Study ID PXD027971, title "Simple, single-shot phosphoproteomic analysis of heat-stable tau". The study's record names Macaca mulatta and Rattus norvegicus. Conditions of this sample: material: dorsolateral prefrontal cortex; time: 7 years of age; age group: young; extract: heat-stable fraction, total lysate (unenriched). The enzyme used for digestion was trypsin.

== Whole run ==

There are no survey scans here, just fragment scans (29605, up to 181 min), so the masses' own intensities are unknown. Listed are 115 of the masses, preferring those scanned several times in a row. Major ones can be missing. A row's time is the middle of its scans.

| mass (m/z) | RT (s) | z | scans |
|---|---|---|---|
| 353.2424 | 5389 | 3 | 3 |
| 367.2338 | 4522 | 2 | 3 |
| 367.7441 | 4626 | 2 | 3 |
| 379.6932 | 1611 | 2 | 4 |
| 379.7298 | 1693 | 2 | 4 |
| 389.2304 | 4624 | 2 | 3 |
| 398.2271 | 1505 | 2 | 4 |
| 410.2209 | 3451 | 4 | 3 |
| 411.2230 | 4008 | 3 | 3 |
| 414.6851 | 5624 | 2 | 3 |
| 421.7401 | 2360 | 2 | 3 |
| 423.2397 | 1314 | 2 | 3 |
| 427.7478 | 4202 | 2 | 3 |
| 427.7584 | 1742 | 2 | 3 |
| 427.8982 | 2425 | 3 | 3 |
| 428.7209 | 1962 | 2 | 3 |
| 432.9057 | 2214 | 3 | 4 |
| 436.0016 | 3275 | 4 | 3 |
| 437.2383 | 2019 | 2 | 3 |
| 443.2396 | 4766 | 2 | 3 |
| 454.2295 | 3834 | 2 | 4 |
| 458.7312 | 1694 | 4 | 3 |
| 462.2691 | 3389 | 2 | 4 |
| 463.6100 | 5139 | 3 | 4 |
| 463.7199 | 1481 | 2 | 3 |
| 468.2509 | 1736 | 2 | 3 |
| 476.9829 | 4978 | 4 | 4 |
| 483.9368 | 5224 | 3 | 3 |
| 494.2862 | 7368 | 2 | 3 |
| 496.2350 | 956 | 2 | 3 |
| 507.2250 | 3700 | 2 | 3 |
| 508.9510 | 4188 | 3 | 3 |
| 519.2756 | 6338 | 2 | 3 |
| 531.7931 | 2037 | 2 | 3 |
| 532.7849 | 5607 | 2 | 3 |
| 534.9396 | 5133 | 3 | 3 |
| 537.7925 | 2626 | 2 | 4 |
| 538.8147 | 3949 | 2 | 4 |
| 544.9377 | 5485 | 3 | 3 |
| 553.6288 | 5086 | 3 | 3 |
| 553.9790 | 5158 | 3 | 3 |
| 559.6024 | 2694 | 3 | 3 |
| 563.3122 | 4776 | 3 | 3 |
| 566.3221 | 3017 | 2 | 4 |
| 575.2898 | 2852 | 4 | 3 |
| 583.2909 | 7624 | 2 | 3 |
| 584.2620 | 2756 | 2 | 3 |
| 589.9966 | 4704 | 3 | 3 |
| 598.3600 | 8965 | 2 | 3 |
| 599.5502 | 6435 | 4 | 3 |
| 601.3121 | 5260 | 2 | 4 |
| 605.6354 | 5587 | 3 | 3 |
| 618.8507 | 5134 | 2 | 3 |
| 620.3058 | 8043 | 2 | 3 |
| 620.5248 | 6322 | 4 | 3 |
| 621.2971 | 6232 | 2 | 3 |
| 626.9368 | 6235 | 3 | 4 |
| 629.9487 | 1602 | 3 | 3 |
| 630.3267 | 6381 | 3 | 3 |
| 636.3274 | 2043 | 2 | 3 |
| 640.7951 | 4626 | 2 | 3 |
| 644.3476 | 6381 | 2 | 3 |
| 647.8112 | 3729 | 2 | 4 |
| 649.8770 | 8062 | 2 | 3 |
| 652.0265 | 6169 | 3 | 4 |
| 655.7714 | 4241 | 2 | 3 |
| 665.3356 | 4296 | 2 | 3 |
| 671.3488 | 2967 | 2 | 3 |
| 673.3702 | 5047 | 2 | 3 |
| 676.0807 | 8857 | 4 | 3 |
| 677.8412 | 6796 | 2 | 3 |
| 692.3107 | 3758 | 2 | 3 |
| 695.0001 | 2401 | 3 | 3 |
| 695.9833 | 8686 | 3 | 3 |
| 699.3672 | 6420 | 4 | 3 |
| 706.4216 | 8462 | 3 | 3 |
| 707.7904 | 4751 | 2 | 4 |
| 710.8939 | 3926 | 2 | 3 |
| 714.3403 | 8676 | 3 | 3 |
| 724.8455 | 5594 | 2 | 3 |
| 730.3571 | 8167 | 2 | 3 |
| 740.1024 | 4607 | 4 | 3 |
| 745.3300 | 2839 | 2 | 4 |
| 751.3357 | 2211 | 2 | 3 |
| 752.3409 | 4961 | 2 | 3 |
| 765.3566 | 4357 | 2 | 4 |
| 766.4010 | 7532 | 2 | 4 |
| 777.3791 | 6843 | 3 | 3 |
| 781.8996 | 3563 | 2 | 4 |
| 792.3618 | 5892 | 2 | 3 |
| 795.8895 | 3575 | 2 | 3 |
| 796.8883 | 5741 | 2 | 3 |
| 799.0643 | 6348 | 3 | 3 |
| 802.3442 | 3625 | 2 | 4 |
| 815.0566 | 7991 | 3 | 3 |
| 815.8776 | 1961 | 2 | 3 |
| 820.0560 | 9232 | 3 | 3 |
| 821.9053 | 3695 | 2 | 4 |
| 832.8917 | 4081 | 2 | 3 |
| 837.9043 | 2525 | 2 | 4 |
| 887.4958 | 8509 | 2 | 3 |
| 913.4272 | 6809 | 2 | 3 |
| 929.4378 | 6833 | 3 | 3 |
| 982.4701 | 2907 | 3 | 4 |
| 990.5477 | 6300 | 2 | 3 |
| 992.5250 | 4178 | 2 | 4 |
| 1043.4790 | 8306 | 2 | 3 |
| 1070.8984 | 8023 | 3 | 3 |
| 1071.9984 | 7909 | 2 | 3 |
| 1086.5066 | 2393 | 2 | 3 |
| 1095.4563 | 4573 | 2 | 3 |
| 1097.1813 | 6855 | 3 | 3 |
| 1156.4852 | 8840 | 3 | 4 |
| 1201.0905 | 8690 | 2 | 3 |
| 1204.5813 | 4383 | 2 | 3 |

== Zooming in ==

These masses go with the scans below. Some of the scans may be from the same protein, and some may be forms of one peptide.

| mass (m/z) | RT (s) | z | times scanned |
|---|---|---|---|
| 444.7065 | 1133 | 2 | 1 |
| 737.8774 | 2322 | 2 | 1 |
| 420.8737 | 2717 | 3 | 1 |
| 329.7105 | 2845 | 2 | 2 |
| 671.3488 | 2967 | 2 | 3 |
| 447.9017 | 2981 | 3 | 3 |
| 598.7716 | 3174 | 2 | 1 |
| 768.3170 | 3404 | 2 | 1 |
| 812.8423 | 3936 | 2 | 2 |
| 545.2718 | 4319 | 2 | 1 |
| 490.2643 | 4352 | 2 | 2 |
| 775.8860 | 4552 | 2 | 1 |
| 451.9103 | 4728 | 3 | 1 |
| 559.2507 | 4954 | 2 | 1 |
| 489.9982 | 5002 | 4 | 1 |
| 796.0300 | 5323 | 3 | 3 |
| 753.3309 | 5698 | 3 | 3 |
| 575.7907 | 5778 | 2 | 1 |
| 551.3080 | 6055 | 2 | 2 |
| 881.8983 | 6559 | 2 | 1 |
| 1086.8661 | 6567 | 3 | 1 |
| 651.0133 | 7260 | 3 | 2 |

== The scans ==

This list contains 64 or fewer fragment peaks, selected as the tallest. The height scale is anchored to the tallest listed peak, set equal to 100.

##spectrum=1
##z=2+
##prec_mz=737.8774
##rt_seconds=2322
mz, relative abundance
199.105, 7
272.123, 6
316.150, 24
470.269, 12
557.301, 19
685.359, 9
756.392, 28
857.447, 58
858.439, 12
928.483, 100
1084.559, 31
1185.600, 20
What each peak is:
m/z 470.269: y(4)+
m/z 557.301: y(5)+ +S
m/z 685.359: y(6)+ +Q
m/z 756.392: y(7)+ +A
m/z 857.447: y(8)+ +T
m/z 928.483: y(9)+ +A
m/z 1084.559: y(11)+ +GV
m/z 1185.600: y(12)+ +T
m/z 272.123: b(3)-H2O+
m/z 199.105: internal PT
Best match: TSTTGVATAQSPTPR
Assignment confidence: high

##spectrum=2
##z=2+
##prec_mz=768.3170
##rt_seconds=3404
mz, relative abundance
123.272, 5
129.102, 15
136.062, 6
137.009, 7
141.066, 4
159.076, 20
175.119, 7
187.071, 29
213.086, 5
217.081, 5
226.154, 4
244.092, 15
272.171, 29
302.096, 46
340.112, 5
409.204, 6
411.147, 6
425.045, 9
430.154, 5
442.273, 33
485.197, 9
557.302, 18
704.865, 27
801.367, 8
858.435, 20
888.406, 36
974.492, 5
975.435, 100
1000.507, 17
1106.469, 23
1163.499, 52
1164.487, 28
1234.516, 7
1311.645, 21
What each peak is:
m/z 175.119: y(1)+ +R
m/z 272.171: y(2)+ +P
m/z 442.273: y(4)+ +GL
m/z 557.302: y(5)+ +D
m/z 801.367: y(7)+ +ED
m/z 888.406: y(8)+ +S
m/z 975.435: y(9)+ +S
m/z 1106.469: y(10)+ +M
m/z 1163.499: y(11)+ +G
m/z 1234.516: y(12)+ +A
m/z 187.071: b(2)+ +GE
m/z 302.096: b(3)+ +D
m/z 430.154: b(5)+ +AG
m/z 159.076: a(2)+
m/z 217.081: internal SE
m/z 244.092: internal DAG
Best match: GEDAGMSSEDDGLPR
Assignment confidence: high

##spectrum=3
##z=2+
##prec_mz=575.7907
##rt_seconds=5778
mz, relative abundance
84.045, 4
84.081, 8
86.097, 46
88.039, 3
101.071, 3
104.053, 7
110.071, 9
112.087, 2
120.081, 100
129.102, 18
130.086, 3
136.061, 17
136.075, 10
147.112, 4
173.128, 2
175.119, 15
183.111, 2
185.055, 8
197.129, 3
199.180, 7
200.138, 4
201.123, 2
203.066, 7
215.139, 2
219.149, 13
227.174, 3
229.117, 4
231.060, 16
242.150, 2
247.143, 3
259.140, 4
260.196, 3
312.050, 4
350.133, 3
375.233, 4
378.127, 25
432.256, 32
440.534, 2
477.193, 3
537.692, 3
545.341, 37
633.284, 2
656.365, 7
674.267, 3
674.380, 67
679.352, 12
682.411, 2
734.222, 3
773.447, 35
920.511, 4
What each peak is:
m/z 175.119: y(1)+ +R
m/z 375.233: y(3)+ +VT
m/z 432.256: y(4)+ +G
m/z 545.341: y(5)+ +L
m/z 674.380: y(6)+ +E
m/z 773.447: y(7)+ +V
m/z 920.511: y(8)+ +F
m/z 231.060: b(2)+ +DD
m/z 378.127: b(3)+ +F
m/z 477.193: b(4)+ +V
m/z 259.140: y(2)-NH3+
m/z 656.365: y(6)-H2O+
m/z 88.039: a(1)+
m/z 203.066: a(2)+
m/z 350.133: a(3)+
m/z 173.128: internal VT-CO
m/z 183.111: internal VT-H2O
m/z 201.123: internal VT
m/z 219.149: internal FV-CO
m/z 229.117: internal VE
m/z 247.143: internal FV
m/z 84.045: imm E-H2O
m/z 86.097: imm L/I
m/z 112.087: imm R-NH3
m/z 120.081: imm F
Best match: DDFVELGVTR
Assignment confidence: high

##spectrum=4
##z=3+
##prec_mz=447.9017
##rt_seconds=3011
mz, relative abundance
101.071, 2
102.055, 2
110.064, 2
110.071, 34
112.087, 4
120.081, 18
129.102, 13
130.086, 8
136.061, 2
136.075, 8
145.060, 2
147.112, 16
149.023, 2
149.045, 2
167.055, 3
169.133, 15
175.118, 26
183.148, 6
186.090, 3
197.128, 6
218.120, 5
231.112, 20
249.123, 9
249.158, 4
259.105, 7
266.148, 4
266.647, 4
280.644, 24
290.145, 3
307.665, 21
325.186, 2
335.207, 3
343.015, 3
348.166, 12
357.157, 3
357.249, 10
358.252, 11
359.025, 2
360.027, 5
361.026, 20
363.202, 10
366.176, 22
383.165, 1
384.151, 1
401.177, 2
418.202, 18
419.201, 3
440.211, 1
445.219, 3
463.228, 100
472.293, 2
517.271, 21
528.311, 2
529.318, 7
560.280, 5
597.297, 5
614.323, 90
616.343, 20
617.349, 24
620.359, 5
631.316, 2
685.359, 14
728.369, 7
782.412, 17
What each peak is:
m/z 175.118: y(1)+ +R
m/z 290.145: y(2)+ +D
m/z 418.202: y(3)+ +Q
m/z 517.271: y(4)+ +V
m/z 614.323: y(5)+ +P
m/z 307.665: y(5)++
m/z 685.359: y(6)+ +A
m/z 782.412: y(7)+ +P
m/z 366.176: b(3)+ +HID
m/z 463.228: b(4)+ +P
m/z 560.280: b(5)+ +P
m/z 280.644: b(5)++
m/z 728.369: b(7)+ +PA
m/z 401.177: y(3)-NH3+
m/z 597.297: y(5)-NH3+
m/z 348.166: b(3)-H2O+
m/z 445.219: b(4)-H2O+
m/z 169.133: internal PV-CO
m/z 197.128: internal PV
m/z 266.148: internal PPA
m/z 325.186: internal PVQ
m/z 363.202: internal PPPA
m/z 440.211: internal PVQD
m/z 101.071: imm Q
m/z 110.071: imm H
m/z 112.087: imm R-NH3
Best match: HIDPPPAPVQDR
Assignment confidence: high

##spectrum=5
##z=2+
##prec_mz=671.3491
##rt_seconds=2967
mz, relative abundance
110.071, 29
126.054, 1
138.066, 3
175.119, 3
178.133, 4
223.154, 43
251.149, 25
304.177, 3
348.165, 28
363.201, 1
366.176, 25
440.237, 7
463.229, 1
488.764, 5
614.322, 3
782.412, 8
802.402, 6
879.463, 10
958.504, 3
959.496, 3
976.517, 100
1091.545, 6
The same neutral mass as scan 4, in a different charge state. The peaks in common include scan 4's b(3)+, b(4)+, y(1)+, y(5)+ and y(7)+.
What each peak is:
m/z 175.119: y(1)+ +R
m/z 614.322: y(5)+
m/z 782.412: y(7)+ +PA
m/z 879.463: y(8)+ +P
m/z 440.237: y(8)++
m/z 976.517: y(9)+ +P
m/z 488.764: y(9)++
m/z 1091.545: y(10)+ +D
m/z 251.149: b(2)+ +HI
m/z 366.176: b(3)+ +D
m/z 463.229: b(4)+ +P
m/z 958.504: y(9)-H2O+
m/z 959.496: y(9)-NH3+
m/z 348.165: b(3)-H2O+
m/z 223.154: a(2)+
m/z 363.201: internal PPPA
m/z 110.071: imm H
Best match: HIDPPPAPVQDR
Assignment confidence: high

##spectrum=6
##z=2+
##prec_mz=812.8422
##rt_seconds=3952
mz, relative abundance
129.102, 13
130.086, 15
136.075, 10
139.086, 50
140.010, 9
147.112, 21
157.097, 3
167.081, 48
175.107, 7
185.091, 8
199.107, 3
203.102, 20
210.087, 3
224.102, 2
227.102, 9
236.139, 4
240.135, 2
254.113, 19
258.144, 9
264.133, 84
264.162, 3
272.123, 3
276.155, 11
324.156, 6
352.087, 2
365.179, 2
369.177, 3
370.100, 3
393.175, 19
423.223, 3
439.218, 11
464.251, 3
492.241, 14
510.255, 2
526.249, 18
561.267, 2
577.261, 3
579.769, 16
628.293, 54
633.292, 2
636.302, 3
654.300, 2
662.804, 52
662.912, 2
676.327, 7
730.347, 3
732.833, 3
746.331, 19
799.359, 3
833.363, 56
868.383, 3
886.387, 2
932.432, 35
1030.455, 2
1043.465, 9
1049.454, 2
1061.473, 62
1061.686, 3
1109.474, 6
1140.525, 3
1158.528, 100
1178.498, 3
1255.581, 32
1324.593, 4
What each peak is:
m/z 147.112: y(1)+ +K
m/z 276.155: y(2)+ +E
m/z 439.218: y(3)+ +Y
m/z 526.249: y(4)+ +S
m/z 746.331: y(6)+ +GY
m/z 833.363: y(7)+ +S
m/z 932.432: y(8)+ +V
m/z 1061.473: y(9)+ +E
m/z 1158.528: y(10)+ +P
m/z 579.769: y(10)++
m/z 1255.581: y(11)+ +P
m/z 628.293: y(11)++
m/z 203.102: b(2)+ +TT
m/z 370.100: b(3)+ +S[+79.9663]
m/z 129.102: y(1)-H2O+
m/z 130.086: y(1)-NH3+
m/z 258.144: y(2)-H2O+
m/z 1043.465: y(9)-H2O+
m/z 1140.525: y(10)-H2O+
m/z 1324.593: y(12)-H3PO4+
m/z 662.804: y(12)-H3PO4++
m/z 185.091: b(2)-H2O+
m/z 272.123: b(3)-H3PO4+
m/z 352.087: b(3)-H2O+
m/z 369.177: b(4)-H3PO4+
m/z 175.107: a(2)+
m/z 199.107: internal PE-CO
m/z 227.102: internal PE
m/z 324.156: internal PPE
m/z 423.223: internal PPEV
m/z 510.255: internal PPEVS
m/z 136.075: imm Y
Best match: TTS[+79.9663]PPEVSGYSYEK
Assignment confidence: high

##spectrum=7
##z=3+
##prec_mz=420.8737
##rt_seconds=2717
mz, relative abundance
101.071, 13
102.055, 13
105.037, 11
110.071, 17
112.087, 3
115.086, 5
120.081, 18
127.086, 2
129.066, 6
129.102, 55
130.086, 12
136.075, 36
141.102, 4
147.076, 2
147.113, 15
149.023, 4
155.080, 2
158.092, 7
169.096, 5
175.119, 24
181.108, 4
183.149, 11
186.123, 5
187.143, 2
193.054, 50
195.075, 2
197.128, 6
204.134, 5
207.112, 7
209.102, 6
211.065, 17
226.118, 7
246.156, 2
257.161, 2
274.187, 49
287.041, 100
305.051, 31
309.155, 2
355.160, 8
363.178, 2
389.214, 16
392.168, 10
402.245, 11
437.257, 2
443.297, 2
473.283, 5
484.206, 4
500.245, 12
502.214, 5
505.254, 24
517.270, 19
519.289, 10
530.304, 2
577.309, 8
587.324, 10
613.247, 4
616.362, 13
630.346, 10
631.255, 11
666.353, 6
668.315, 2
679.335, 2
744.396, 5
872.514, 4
What each peak is:
m/z 175.119: y(1)+ +R
m/z 274.187: y(2)+ +V
m/z 389.214: y(3)+ +D
m/z 517.270: y(4)+ +Q
m/z 502.214: b(4)+
m/z 631.255: b(5)+ +E
m/z 158.092: y(1)-NH3+
m/z 257.161: y(2)-NH3+
m/z 500.245: y(4)-NH3+
m/z 226.118: b(2)-H2O+
m/z 355.160: b(3)-H2O+
m/z 484.206: b(4)-H2O+
m/z 613.247: b(5)-H2O+
m/z 101.071: imm Q
m/z 102.055: imm E
m/z 112.087: imm R-NH3
Best match: DKEEELQDVR
Assignment confidence: high

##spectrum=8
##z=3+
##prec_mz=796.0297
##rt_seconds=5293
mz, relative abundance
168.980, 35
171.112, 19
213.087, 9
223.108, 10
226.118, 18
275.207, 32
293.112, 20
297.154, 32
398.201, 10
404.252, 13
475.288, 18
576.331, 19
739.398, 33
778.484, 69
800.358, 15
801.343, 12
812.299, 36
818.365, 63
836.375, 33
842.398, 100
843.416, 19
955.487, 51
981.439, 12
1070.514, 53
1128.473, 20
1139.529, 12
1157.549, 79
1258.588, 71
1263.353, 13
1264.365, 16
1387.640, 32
What each peak is:
m/z 275.207: y(2)+ +KK
m/z 404.252: y(3)+ +E
m/z 475.288: y(4)+ +A
m/z 576.331: y(5)+ +T
m/z 739.398: y(6)+ +Y
m/z 842.398: y(7)+ +C
m/z 955.487: y(8)+ +L
m/z 1070.514: y(9)+ +D
m/z 1157.549: y(10)+ +S
m/z 1258.588: y(11)+ +T
m/z 1387.640: y(12)+ +E
m/z 398.201: b(4)+
m/z 836.375: b(8)+
m/z 1128.473: b(10)+ +YE
m/z 1139.529: y(10)-H2O+
m/z 818.365: b(8)-H2O+
m/z 981.439: b(9)-H2O+
m/z 171.112: a(2)+
m/z 226.118: internal PQ
m/z 293.112: internal YE
m/z 297.154: internal PQA
Best match: TPQASTYSYETSDLCYTAEKK
Assignment confidence: high

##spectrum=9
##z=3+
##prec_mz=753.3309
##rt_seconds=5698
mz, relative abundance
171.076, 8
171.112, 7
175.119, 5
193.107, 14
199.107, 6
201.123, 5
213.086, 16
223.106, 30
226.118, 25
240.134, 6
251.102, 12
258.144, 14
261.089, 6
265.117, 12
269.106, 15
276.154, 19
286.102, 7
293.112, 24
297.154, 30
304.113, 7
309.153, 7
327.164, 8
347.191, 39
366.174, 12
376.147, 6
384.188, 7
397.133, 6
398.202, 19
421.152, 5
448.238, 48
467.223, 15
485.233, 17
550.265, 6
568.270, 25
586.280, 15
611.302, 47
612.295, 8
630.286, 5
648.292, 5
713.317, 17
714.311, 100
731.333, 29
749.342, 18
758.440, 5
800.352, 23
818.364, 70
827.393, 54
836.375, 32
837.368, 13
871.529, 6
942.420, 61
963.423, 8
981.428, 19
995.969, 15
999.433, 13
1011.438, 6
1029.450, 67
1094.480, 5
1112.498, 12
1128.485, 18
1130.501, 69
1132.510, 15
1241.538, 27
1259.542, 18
Against scan 8, this peptide measures about 128.10 Da lighter. Recurring here: that scan's b(4)+, b(8)+ and b(10)+. Shifted by that mass: scan 8's y(3)+ to 276.154 (y(2)+ here), y(4)+ to 347.191 (y(3)+ here), y(5)+ to 448.238 (y(4)+ here), y(6)+ to 611.302 (y(5)+ here), y(7)+ to 714.311 (y(6)+ here).
What each peak is:
m/z 276.154: y(2)+ +EK
m/z 347.191: y(3)+ +A
m/z 448.238: y(4)+ +T
m/z 611.302: y(5)+ +Y
m/z 714.311: y(6)+ +C
m/z 827.393: y(7)+ +L
m/z 942.420: y(8)+ +D
m/z 1029.450: y(9)+ +S
m/z 1130.501: y(10)+ +T
m/z 1259.542: y(11)+ +E
m/z 199.107: b(2)+ +TP
m/z 327.164: b(3)+ +Q
m/z 398.202: b(4)+ +A
m/z 485.233: b(5)+ +S
m/z 586.280: b(6)+ +T
m/z 749.342: b(7)+ +Y
m/z 836.375: b(8)+ +S
m/z 999.433: b(9)+ +Y
m/z 1128.485: b(10)+ +E
m/z 258.144: y(2)-H2O+
m/z 1011.438: y(9)-H2O+
m/z 1241.538: y(11)-H2O+
m/z 309.153: b(3)-H2O+
m/z 467.223: b(5)-H2O+
m/z 568.270: b(6)-H2O+
m/z 731.333: b(7)-H2O+
m/z 818.364: b(8)-H2O+
m/z 981.428: b(9)-H2O+
m/z 171.112: a(2)+
m/z 223.106: internal YS-CO
m/z 226.118: internal PQ
m/z 251.102: internal YS
m/z 265.117: internal TY
m/z 286.102: internal TSD-H2O
m/z 293.112: internal YE
m/z 297.154: internal PQA
m/z 304.113: internal TSD
m/z 384.188: internal PQAS
m/z 648.292: internal PQASTY
Best match: TPQASTYSYETSDLCYTAEK
Assignment confidence: fairly high

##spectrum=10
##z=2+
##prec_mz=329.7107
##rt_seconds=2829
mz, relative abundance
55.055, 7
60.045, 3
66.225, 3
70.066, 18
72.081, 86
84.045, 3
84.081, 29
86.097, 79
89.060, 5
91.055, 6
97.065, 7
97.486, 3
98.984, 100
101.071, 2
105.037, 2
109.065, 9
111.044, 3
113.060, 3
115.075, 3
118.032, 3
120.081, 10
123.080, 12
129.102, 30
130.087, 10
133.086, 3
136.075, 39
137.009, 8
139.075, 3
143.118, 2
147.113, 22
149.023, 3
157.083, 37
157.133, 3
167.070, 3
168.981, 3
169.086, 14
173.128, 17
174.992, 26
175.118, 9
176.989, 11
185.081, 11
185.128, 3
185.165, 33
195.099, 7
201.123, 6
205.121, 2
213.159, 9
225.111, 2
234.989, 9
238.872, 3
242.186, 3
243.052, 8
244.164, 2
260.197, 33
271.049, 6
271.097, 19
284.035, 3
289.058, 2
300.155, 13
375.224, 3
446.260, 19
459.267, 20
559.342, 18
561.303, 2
What each peak is: none
Best match: no confident match

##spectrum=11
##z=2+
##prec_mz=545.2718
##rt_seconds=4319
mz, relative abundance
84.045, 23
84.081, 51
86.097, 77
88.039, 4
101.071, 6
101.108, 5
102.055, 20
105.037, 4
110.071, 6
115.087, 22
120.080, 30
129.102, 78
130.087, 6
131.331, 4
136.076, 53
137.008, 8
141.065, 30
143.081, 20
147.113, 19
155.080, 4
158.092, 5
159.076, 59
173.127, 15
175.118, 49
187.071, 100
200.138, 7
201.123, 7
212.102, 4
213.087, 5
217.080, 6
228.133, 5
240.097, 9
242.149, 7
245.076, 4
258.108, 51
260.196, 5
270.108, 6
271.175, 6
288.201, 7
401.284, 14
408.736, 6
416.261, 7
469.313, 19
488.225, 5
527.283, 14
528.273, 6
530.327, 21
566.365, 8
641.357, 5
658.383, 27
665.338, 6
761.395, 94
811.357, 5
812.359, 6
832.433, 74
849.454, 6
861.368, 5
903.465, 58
What each peak is:
m/z 175.118: y(1)+ +R
m/z 288.201: y(2)+ +L
m/z 401.284: y(3)+ +L
m/z 530.327: y(4)+ +E
m/z 658.383: y(5)+ +Q
m/z 761.395: y(6)+ +C
m/z 832.433: y(7)+ +A
m/z 903.465: y(8)+ +A
m/z 187.071: b(2)+ +GE
m/z 258.108: b(3)+ +A
m/z 158.092: y(1)-NH3+
m/z 271.175: y(2)-NH3+
m/z 641.357: y(5)-NH3+
m/z 240.097: b(3)-H2O+
m/z 159.076: a(2)+
m/z 115.087: internal AA-CO
m/z 143.081: internal AA
m/z 84.045: imm E-H2O
m/z 86.097: imm L/I
m/z 101.071: imm Q
m/z 102.055: imm E
Best match: GEAACQELLR
Assignment confidence: high

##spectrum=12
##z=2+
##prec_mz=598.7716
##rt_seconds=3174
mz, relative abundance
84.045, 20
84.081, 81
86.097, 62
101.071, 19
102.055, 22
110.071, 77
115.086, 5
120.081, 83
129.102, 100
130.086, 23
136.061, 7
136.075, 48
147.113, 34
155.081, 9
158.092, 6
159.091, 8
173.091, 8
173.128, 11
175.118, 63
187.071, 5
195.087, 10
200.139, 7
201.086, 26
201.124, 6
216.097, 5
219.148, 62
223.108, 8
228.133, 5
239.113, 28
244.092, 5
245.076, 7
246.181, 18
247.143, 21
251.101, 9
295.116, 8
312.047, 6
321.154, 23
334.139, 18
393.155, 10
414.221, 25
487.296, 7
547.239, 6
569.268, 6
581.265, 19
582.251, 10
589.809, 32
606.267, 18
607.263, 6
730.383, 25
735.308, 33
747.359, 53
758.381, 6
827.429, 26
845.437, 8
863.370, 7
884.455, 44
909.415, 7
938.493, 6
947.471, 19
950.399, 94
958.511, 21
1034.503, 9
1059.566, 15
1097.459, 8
What each peak is:
m/z 175.118: y(1)+ +R
m/z 393.155: y(3)+ +CD
m/z 606.267: y(5)+ +NV
m/z 735.308: y(6)+ +E
m/z 863.370: y(7)+ +Q
m/z 950.399: y(8)+ +S
m/z 1097.459: y(9)+ +F
m/z 247.143: b(2)+ +VF
m/z 158.092: y(1)-NH3+
m/z 219.148: a(2)+
m/z 84.045: imm E-H2O
m/z 101.071: imm Q
m/z 102.055: imm E
m/z 120.081: imm F
Best match: VFSQENVCDR
Assignment confidence: high

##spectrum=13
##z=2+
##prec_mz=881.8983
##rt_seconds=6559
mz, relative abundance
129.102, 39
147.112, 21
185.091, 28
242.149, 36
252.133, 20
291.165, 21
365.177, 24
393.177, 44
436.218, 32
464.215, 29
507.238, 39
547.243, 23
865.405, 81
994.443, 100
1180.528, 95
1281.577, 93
What each peak is:
m/z 147.112: y(1)+ +K
m/z 291.165: y(3)+ +GS
m/z 507.238: y(5)+ +SE
m/z 865.405: y(8)+ +ATW
m/z 994.443: y(9)+ +E
m/z 1180.528: y(10)+ +W
m/z 1281.577: y(11)+ +T
m/z 129.102: y(1)-H2O+
m/z 393.177: b(4)-H2O+
m/z 464.215: b(5)-H2O+
m/z 185.091: internal PS
Best match: EPSPATWEATWSEGSK
Assignment confidence: fairly high

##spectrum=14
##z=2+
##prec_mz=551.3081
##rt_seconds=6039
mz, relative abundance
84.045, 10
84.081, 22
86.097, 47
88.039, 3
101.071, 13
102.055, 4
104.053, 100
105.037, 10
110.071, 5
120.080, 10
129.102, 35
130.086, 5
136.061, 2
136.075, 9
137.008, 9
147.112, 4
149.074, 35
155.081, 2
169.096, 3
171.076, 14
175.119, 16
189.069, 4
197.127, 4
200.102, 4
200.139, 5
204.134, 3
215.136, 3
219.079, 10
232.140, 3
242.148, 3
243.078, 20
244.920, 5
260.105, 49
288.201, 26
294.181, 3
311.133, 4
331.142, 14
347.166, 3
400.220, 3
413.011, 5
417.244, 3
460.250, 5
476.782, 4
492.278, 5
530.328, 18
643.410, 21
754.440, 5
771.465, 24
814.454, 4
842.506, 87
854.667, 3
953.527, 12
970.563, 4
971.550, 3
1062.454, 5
What each peak is:
m/z 175.119: y(1)+ +R
m/z 288.201: y(2)+ +L
m/z 417.244: y(3)+ +E
m/z 530.328: y(4)+ +L
m/z 643.410: y(5)+ +L
m/z 771.465: y(6)+ +Q
m/z 842.506: y(7)+ +A
m/z 970.563: y(8)+ +Q
m/z 260.105: b(2)+ +MQ
m/z 331.142: b(3)+ +A
m/z 400.220: y(3)-NH3+
m/z 754.440: y(6)-NH3+
m/z 476.782: y(8)-H2O++
m/z 243.078: b(2)-NH3+
m/z 200.102: internal QA
m/z 242.148: internal QL
m/z 84.045: imm E-H2O
m/z 86.097: imm L/I
m/z 101.071: imm Q
m/z 102.055: imm E
m/z 104.053: imm M
Best match: MQAQLLELR
Assignment confidence: high

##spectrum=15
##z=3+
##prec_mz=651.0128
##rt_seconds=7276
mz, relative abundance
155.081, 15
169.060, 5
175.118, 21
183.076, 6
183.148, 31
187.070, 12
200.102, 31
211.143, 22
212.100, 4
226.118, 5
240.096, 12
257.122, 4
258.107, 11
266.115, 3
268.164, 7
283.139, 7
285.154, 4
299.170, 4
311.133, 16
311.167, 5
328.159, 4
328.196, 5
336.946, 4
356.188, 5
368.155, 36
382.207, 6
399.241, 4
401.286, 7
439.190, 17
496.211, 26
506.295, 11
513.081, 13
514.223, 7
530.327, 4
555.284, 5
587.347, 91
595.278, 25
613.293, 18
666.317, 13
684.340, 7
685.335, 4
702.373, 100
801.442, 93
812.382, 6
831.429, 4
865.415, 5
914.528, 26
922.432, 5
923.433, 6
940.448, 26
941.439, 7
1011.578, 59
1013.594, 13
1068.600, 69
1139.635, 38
What each peak is:
m/z 175.118: y(1)+ +R
m/z 401.286: y(3)+ +LL
m/z 530.327: y(4)+ +E
m/z 587.347: y(5)+ +G
m/z 702.373: y(6)+ +D
m/z 801.442: y(7)+ +V
m/z 914.528: y(8)+ +L
m/z 1011.578: y(9)+ +P
m/z 506.295: y(9)++
m/z 1068.600: y(10)+ +G
m/z 1139.635: y(11)+ +A
m/z 187.070: b(2)+ +EG
m/z 258.107: b(3)+ +A
m/z 514.223: b(7)+
m/z 613.293: b(8)+ +V
m/z 812.382: b(10)+ +AQ
m/z 940.448: b(12)+ +AG
m/z 169.060: b(2)-H2O+
m/z 240.096: b(3)-H2O+
m/z 311.133: b(4)-H2O+
m/z 368.155: b(5)-H2O+
m/z 439.190: b(6)-H2O+
m/z 496.211: b(7)-H2O+
m/z 595.278: b(8)-H2O+
m/z 666.317: b(9)-H2O+
m/z 865.415: b(11)-H2O+
m/z 922.432: b(12)-H2O+
m/z 155.081: internal GP
m/z 183.148: internal PL-CO
m/z 200.102: internal AQ
m/z 211.143: internal PL
m/z 226.118: internal AGP
m/z 257.122: internal QAG
m/z 268.164: internal GPL
m/z 285.154: internal GAGV
m/z 299.170: internal VAQ
m/z 328.159: internal AQAG
m/z 356.188: internal GVAQ
m/z 923.433: b(12)-H2O+ isotope
Best match: EGAAGAGVAQAGPLVDGELLR
Assignment confidence: high

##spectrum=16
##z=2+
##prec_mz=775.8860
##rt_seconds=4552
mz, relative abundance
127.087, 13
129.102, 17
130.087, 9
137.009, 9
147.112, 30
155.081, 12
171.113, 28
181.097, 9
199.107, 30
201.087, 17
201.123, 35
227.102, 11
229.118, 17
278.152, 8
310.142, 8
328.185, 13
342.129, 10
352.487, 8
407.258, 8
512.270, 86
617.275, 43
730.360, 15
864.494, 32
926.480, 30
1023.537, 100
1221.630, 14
What each peak is:
m/z 147.112: y(1)+ +K
m/z 617.275: y(5)+
m/z 730.360: y(6)+ +L
m/z 926.480: y(8)+ +PV
m/z 1023.537: y(9)+ +P
m/z 512.270: y(9)++
m/z 1221.630: y(11)+ +PT
m/z 201.087: b(2)+ +EA
m/z 129.102: y(1)-H2O+
m/z 130.087: y(1)-NH3+
m/z 171.113: internal PT-CO
m/z 181.097: internal PT-H2O
m/z 199.107: internal PT
m/z 227.102: internal EP
m/z 342.129: internal PDE
Best match: EAEPTPPVLPDEEK
Assignment confidence: high

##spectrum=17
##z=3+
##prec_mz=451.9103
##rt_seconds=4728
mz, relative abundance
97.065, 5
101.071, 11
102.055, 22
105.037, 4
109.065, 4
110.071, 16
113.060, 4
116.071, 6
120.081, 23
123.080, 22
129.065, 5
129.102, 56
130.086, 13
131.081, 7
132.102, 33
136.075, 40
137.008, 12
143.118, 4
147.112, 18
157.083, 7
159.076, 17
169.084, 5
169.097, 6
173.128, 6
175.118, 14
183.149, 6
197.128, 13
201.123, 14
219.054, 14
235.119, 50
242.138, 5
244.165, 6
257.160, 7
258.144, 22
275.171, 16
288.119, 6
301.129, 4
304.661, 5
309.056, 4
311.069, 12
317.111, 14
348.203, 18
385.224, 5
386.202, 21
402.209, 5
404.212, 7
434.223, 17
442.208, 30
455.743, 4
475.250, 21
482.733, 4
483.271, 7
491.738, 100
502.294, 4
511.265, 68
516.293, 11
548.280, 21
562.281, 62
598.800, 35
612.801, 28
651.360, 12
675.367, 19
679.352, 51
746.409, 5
What each peak is:
m/z 147.112: y(1)+ +K
m/z 275.171: y(2)+ +Q
m/z 404.212: y(3)+ +E
m/z 475.250: y(4)+ +A
m/z 562.281: y(5)+ +S
m/z 675.367: y(6)+ +L
m/z 746.409: y(7)+ +A
m/z 235.119: b(2)+ +PH
m/z 348.203: b(3)+ +L
m/z 511.265: b(4)+ +Y
m/z 304.661: b(5)++ +P
m/z 679.352: b(6)+ +A
m/z 129.102: y(1)-H2O+
m/z 130.086: y(1)-NH3+
m/z 257.160: y(2)-H2O+
m/z 258.144: y(2)-NH3+
m/z 386.202: y(3)-H2O+
m/z 483.271: a(4)+
m/z 651.360: a(6)+
m/z 131.081: internal SA-CO
m/z 159.076: internal SA
m/z 169.097: internal PA
m/z 173.128: internal LS-CO
m/z 201.123: internal LS
m/z 288.119: internal SAE
m/z 101.071: imm Q
m/z 102.055: imm E
m/z 110.071: imm H
m/z 136.075: imm Y
Best match: PHLYPALSAEQK
Assignment confidence: high

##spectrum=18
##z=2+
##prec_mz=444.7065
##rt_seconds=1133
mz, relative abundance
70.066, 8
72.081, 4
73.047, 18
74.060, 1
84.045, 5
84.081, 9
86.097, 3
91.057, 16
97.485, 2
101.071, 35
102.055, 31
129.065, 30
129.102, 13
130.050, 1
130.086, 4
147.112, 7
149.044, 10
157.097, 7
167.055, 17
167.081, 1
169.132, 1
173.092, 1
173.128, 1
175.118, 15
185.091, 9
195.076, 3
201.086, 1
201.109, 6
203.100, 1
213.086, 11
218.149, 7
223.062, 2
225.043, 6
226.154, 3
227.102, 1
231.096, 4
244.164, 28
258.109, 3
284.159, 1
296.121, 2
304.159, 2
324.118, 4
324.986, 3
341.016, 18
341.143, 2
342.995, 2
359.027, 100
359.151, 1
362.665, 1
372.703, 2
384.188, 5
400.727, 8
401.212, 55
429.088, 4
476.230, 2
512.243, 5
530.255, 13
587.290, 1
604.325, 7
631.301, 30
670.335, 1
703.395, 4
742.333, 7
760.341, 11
What each peak is:
m/z 175.118: y(1)+ +R
m/z 304.159: y(2)+ +E
m/z 401.212: y(3)+ +P
m/z 530.255: y(4)+ +E
m/z 631.301: y(5)+ +T
m/z 760.341: y(6)+ +E
m/z 129.065: b(2)+ +GA
m/z 258.109: b(3)+ +E
m/z 359.151: b(4)+ +T
m/z 384.188: y(3)-NH3+
m/z 512.243: y(4)-H2O+
m/z 742.333: y(6)-H2O+
m/z 341.143: b(4)-H2O+
m/z 101.071: a(2)+
m/z 70.066: imm P
m/z 74.060: imm T
m/z 84.045: imm E-H2O
m/z 102.055: imm E
Best match: GAETEPER
Assignment confidence: high
Probably co-isolated: SPVKEEAK/2 at m/z 444.25, with y(1)+ 147.112, b(2)+ 185.091, y(2)+ 218.149, b(3)+ 284.159, y(4)+ 476.230, y(5)+ 604.325, b(6)+ 670.335, y(6)+ 703.395

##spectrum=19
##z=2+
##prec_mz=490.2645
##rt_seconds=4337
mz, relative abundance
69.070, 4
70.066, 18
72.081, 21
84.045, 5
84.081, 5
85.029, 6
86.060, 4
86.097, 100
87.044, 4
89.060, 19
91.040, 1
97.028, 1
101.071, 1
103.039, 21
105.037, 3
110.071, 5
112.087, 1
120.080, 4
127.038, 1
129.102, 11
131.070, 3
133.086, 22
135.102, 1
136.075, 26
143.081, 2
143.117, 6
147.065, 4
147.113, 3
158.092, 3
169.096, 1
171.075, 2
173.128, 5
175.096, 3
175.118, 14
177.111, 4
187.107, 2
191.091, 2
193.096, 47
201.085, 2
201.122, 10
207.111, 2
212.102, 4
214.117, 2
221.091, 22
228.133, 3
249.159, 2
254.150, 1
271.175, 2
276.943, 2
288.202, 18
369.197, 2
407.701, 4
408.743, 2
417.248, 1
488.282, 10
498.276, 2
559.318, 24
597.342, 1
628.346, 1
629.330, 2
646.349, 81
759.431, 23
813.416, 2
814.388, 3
What each peak is: none
Best match: unidentified

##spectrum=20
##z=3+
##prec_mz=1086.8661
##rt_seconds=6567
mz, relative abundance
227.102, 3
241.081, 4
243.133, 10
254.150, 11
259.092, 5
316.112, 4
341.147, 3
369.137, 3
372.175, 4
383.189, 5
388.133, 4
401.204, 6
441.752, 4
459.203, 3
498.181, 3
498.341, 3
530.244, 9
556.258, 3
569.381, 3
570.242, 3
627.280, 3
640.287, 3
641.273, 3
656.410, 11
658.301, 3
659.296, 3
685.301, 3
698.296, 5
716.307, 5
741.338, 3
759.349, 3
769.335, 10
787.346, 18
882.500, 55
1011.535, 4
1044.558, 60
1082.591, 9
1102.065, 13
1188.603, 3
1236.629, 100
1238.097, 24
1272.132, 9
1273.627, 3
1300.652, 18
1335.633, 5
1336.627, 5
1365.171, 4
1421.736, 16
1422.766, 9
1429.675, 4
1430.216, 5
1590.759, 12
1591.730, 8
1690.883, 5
What each peak is:
m/z 498.341: y(4)+
m/z 569.381: y(5)+ +A
m/z 656.410: y(6)+ +S
m/z 882.500: y(8)+ +PE
m/z 441.752: y(8)++
m/z 1011.535: y(9)+ +E
m/z 1082.591: y(10)+ +A
m/z 1421.736: y(13)+ +PEL
m/z 1690.883: y(16)+ +PAT
m/z 1044.558: y(20)++
m/z 1102.065: y(21)++ +D
m/z 1236.629: y(24)++ +PGD
m/z 1272.132: y(25)++ +A
m/z 1300.652: y(26)++ +G
m/z 1365.171: y(27)++ +E
m/z 401.204: b(4)+
m/z 530.244: b(5)+ +E
m/z 659.296: b(6)+ +E
m/z 716.307: b(7)+ +G
m/z 787.346: b(8)+ +A
m/z 1429.675: b(29)++
m/z 254.150: b(3)-H2O+
m/z 383.189: b(4)-H2O+
m/z 641.273: b(6)-H2O+
m/z 698.296: b(7)-H2O+
m/z 769.335: b(8)-H2O+
m/z 1336.627: b(27)-H2O++
m/z 759.349: a(8)+
m/z 227.102: internal PE
m/z 241.081: internal EE-H2O
m/z 243.133: internal LE
m/z 259.092: internal EE
m/z 316.112: internal EEG
m/z 341.147: internal APGD
m/z 372.175: internal LEE
m/z 388.133: internal EEE
Best match: ASLEEEGAPGDDPSGRPATPELAEPESAPILR
Assignment confidence: high

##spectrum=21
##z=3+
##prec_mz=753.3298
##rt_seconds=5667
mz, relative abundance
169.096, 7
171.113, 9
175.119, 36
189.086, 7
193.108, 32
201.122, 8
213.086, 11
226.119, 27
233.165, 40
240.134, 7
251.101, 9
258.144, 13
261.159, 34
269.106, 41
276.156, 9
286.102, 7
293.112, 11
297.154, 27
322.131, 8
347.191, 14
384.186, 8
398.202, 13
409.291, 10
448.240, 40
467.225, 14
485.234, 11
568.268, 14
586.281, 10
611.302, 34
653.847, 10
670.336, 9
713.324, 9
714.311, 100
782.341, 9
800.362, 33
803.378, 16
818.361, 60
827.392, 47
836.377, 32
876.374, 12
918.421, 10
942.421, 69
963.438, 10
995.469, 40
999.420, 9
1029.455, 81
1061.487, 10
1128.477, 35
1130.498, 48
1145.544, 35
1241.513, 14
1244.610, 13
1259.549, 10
The same precursor as scan 9. The peaks in common include scan 9's y(4)+, y(5)+, y(6)+, y(7)+, y(8)+, y(9)+, y(10)+ and y(11)+.
What each peak is:
m/z 276.156: y(2)+ +EK
m/z 347.191: y(3)+ +A
m/z 448.240: y(4)+ +T
m/z 611.302: y(5)+ +Y
m/z 714.311: y(6)+ +C
m/z 827.392: y(7)+ +L
m/z 942.421: y(8)+ +D
m/z 1029.455: y(9)+ +S
m/z 1130.498: y(10)+ +T
m/z 1259.549: y(11)+ +E
m/z 398.202: b(4)+
m/z 485.234: b(5)+ +S
m/z 586.281: b(6)+ +T
m/z 836.377: b(8)+ +YS
m/z 1128.477: b(10)+ +YE
m/z 258.144: y(2)-H2O+
m/z 467.225: b(5)-H2O+
m/z 568.268: b(6)-H2O+
m/z 818.361: b(8)-H2O+
m/z 171.113: a(2)+
m/z 189.086: internal ST
m/z 226.119: internal PQ
m/z 251.101: internal YS
m/z 293.112: internal YE
m/z 297.154: internal PQA
m/z 384.186: internal PQAS
Best match: TPQASTYSYETSDLCYTAEK
Assignment confidence: high

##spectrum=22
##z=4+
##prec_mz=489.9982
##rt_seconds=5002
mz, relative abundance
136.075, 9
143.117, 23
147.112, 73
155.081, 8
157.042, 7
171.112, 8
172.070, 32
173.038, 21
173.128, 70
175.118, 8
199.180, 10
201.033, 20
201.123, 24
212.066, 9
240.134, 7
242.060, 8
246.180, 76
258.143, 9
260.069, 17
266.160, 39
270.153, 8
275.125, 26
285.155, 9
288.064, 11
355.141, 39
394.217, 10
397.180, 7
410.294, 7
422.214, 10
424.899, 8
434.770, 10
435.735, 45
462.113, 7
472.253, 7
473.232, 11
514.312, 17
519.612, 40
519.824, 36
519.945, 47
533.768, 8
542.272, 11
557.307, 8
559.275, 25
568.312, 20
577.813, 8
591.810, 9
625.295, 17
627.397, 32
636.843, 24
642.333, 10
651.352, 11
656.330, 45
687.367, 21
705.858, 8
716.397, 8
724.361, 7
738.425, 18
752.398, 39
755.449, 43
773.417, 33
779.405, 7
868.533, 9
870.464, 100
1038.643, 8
What each peak is:
m/z 147.112: y(1)+ +K
m/z 258.143: b(2)+ +KE
m/z 870.464: b(7)+
m/z 435.735: b(7)++
m/z 201.123: y(2)-NH3+
m/z 240.134: b(2)-H2O+
m/z 591.810: b(10)-H2O++
Best match: KEEWLLAKMAVAMS[+79.9663]AAK
Assignment confidence: very low

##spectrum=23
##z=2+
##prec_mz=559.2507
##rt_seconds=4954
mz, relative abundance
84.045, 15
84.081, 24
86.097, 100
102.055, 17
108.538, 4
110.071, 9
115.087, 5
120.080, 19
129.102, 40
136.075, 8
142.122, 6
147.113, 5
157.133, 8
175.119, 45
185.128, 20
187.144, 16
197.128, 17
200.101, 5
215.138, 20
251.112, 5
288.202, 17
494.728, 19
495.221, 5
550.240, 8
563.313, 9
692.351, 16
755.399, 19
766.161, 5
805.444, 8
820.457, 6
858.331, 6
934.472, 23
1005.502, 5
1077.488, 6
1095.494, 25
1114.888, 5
What each peak is: none
Best match: unassigned

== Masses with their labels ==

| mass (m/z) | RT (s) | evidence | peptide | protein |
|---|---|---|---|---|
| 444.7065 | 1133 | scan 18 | GAETEPER | CRACDL |
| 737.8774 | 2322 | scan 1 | TSTTGVATAQSPTPR | LMO7 |
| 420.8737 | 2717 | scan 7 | DKEEELQDVR | GRIP1-associated protein 1 (A0A8J8YEX6) |
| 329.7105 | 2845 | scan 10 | unknown | - |
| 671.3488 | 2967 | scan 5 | HIDPPPAPVQDR | Microtubule-associated protein 1B (G7MU92) |
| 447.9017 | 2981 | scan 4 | HIDPPPAPVQDR | Microtubule-associated protein 1B (G7MU92) |
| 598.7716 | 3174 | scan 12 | VFSQENVCDR | CRACDL |
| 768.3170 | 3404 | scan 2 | GEDAGMSSEDDGLPR | CRACDL |
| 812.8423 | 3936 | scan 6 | TTS[+79.9663]PPEVSGYSYEK | Microtubule-associated protein 1B (G7MU92) |
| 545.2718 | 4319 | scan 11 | GEAACQELLR | NOL3 |
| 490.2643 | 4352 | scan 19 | unknown | - |
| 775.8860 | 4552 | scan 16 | EAEPTPPVLPDEEK | CRACDL |
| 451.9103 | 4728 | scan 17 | PHLYPALSAEQK | Fructose-bisphosphate aldolase (A0A8J8Y737) |
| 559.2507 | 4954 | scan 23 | unknown | - |
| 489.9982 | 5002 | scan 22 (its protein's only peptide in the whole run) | KEEWLLAKMAVAMS[+79.9663]AAK (only a guess) | Bckdha, if the peptide is right (rests on one peptide) |
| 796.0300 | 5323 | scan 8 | TPQASTYSYETSDLCYTAEKK | Microtubule-associated protein 1B (G7MU92) |
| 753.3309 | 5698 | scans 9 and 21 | TPQASTYSYETSDLCYTAEK | Microtubule-associated protein 1B (G7MU92) |
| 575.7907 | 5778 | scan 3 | DDFVELGVTR | SHANK3 |
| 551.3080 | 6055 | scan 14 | MQAQLLELR | GRIP1-associated protein 1 (A0A8J8YEX6) |
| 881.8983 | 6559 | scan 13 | EPSPATWEATWSEGSK | LMO7 |
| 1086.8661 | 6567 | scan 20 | ASLEEEGAPGDDPSGRPATPELAEPESAPILR | CRACDL |
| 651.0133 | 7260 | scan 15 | EGAAGAGVAQAGPLVDGELLR | GRIP1-associated protein 1 (A0A8J8YEX6) |

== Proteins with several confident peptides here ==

- Scans 1 and 13: 2 peptides of LIM domain only protein 7 isoform 2 (LMO7, H9FUD1). These scans cover residues 1008-1023 and 1291-1305 of its 1385 residues.
- Scans 2, 12, 16, 18 and 20: 5 peptides of CRACD like (CRACDL, A0A1D5Q703). These scans cover residues 139-148, 176-190, 348-379, 466-479 and 491-498 of its 1055 residues.
- Scans 4, 5, 6, 8, 9 and 21: 4 peptides of Microtubule-associated protein 1B (EGK_16567, G7MU92). These scans cover residues 1963-1976, 2051-2071 and 2197-2208 of its 2468 residues.
- Scans 7, 14 and 15: 3 peptides of GRIP1-associated protein 1 (EGK_20479, A0A8J8YEX6). These scans cover residues 13-21, 119-139 and 560-569 of its 841 residues.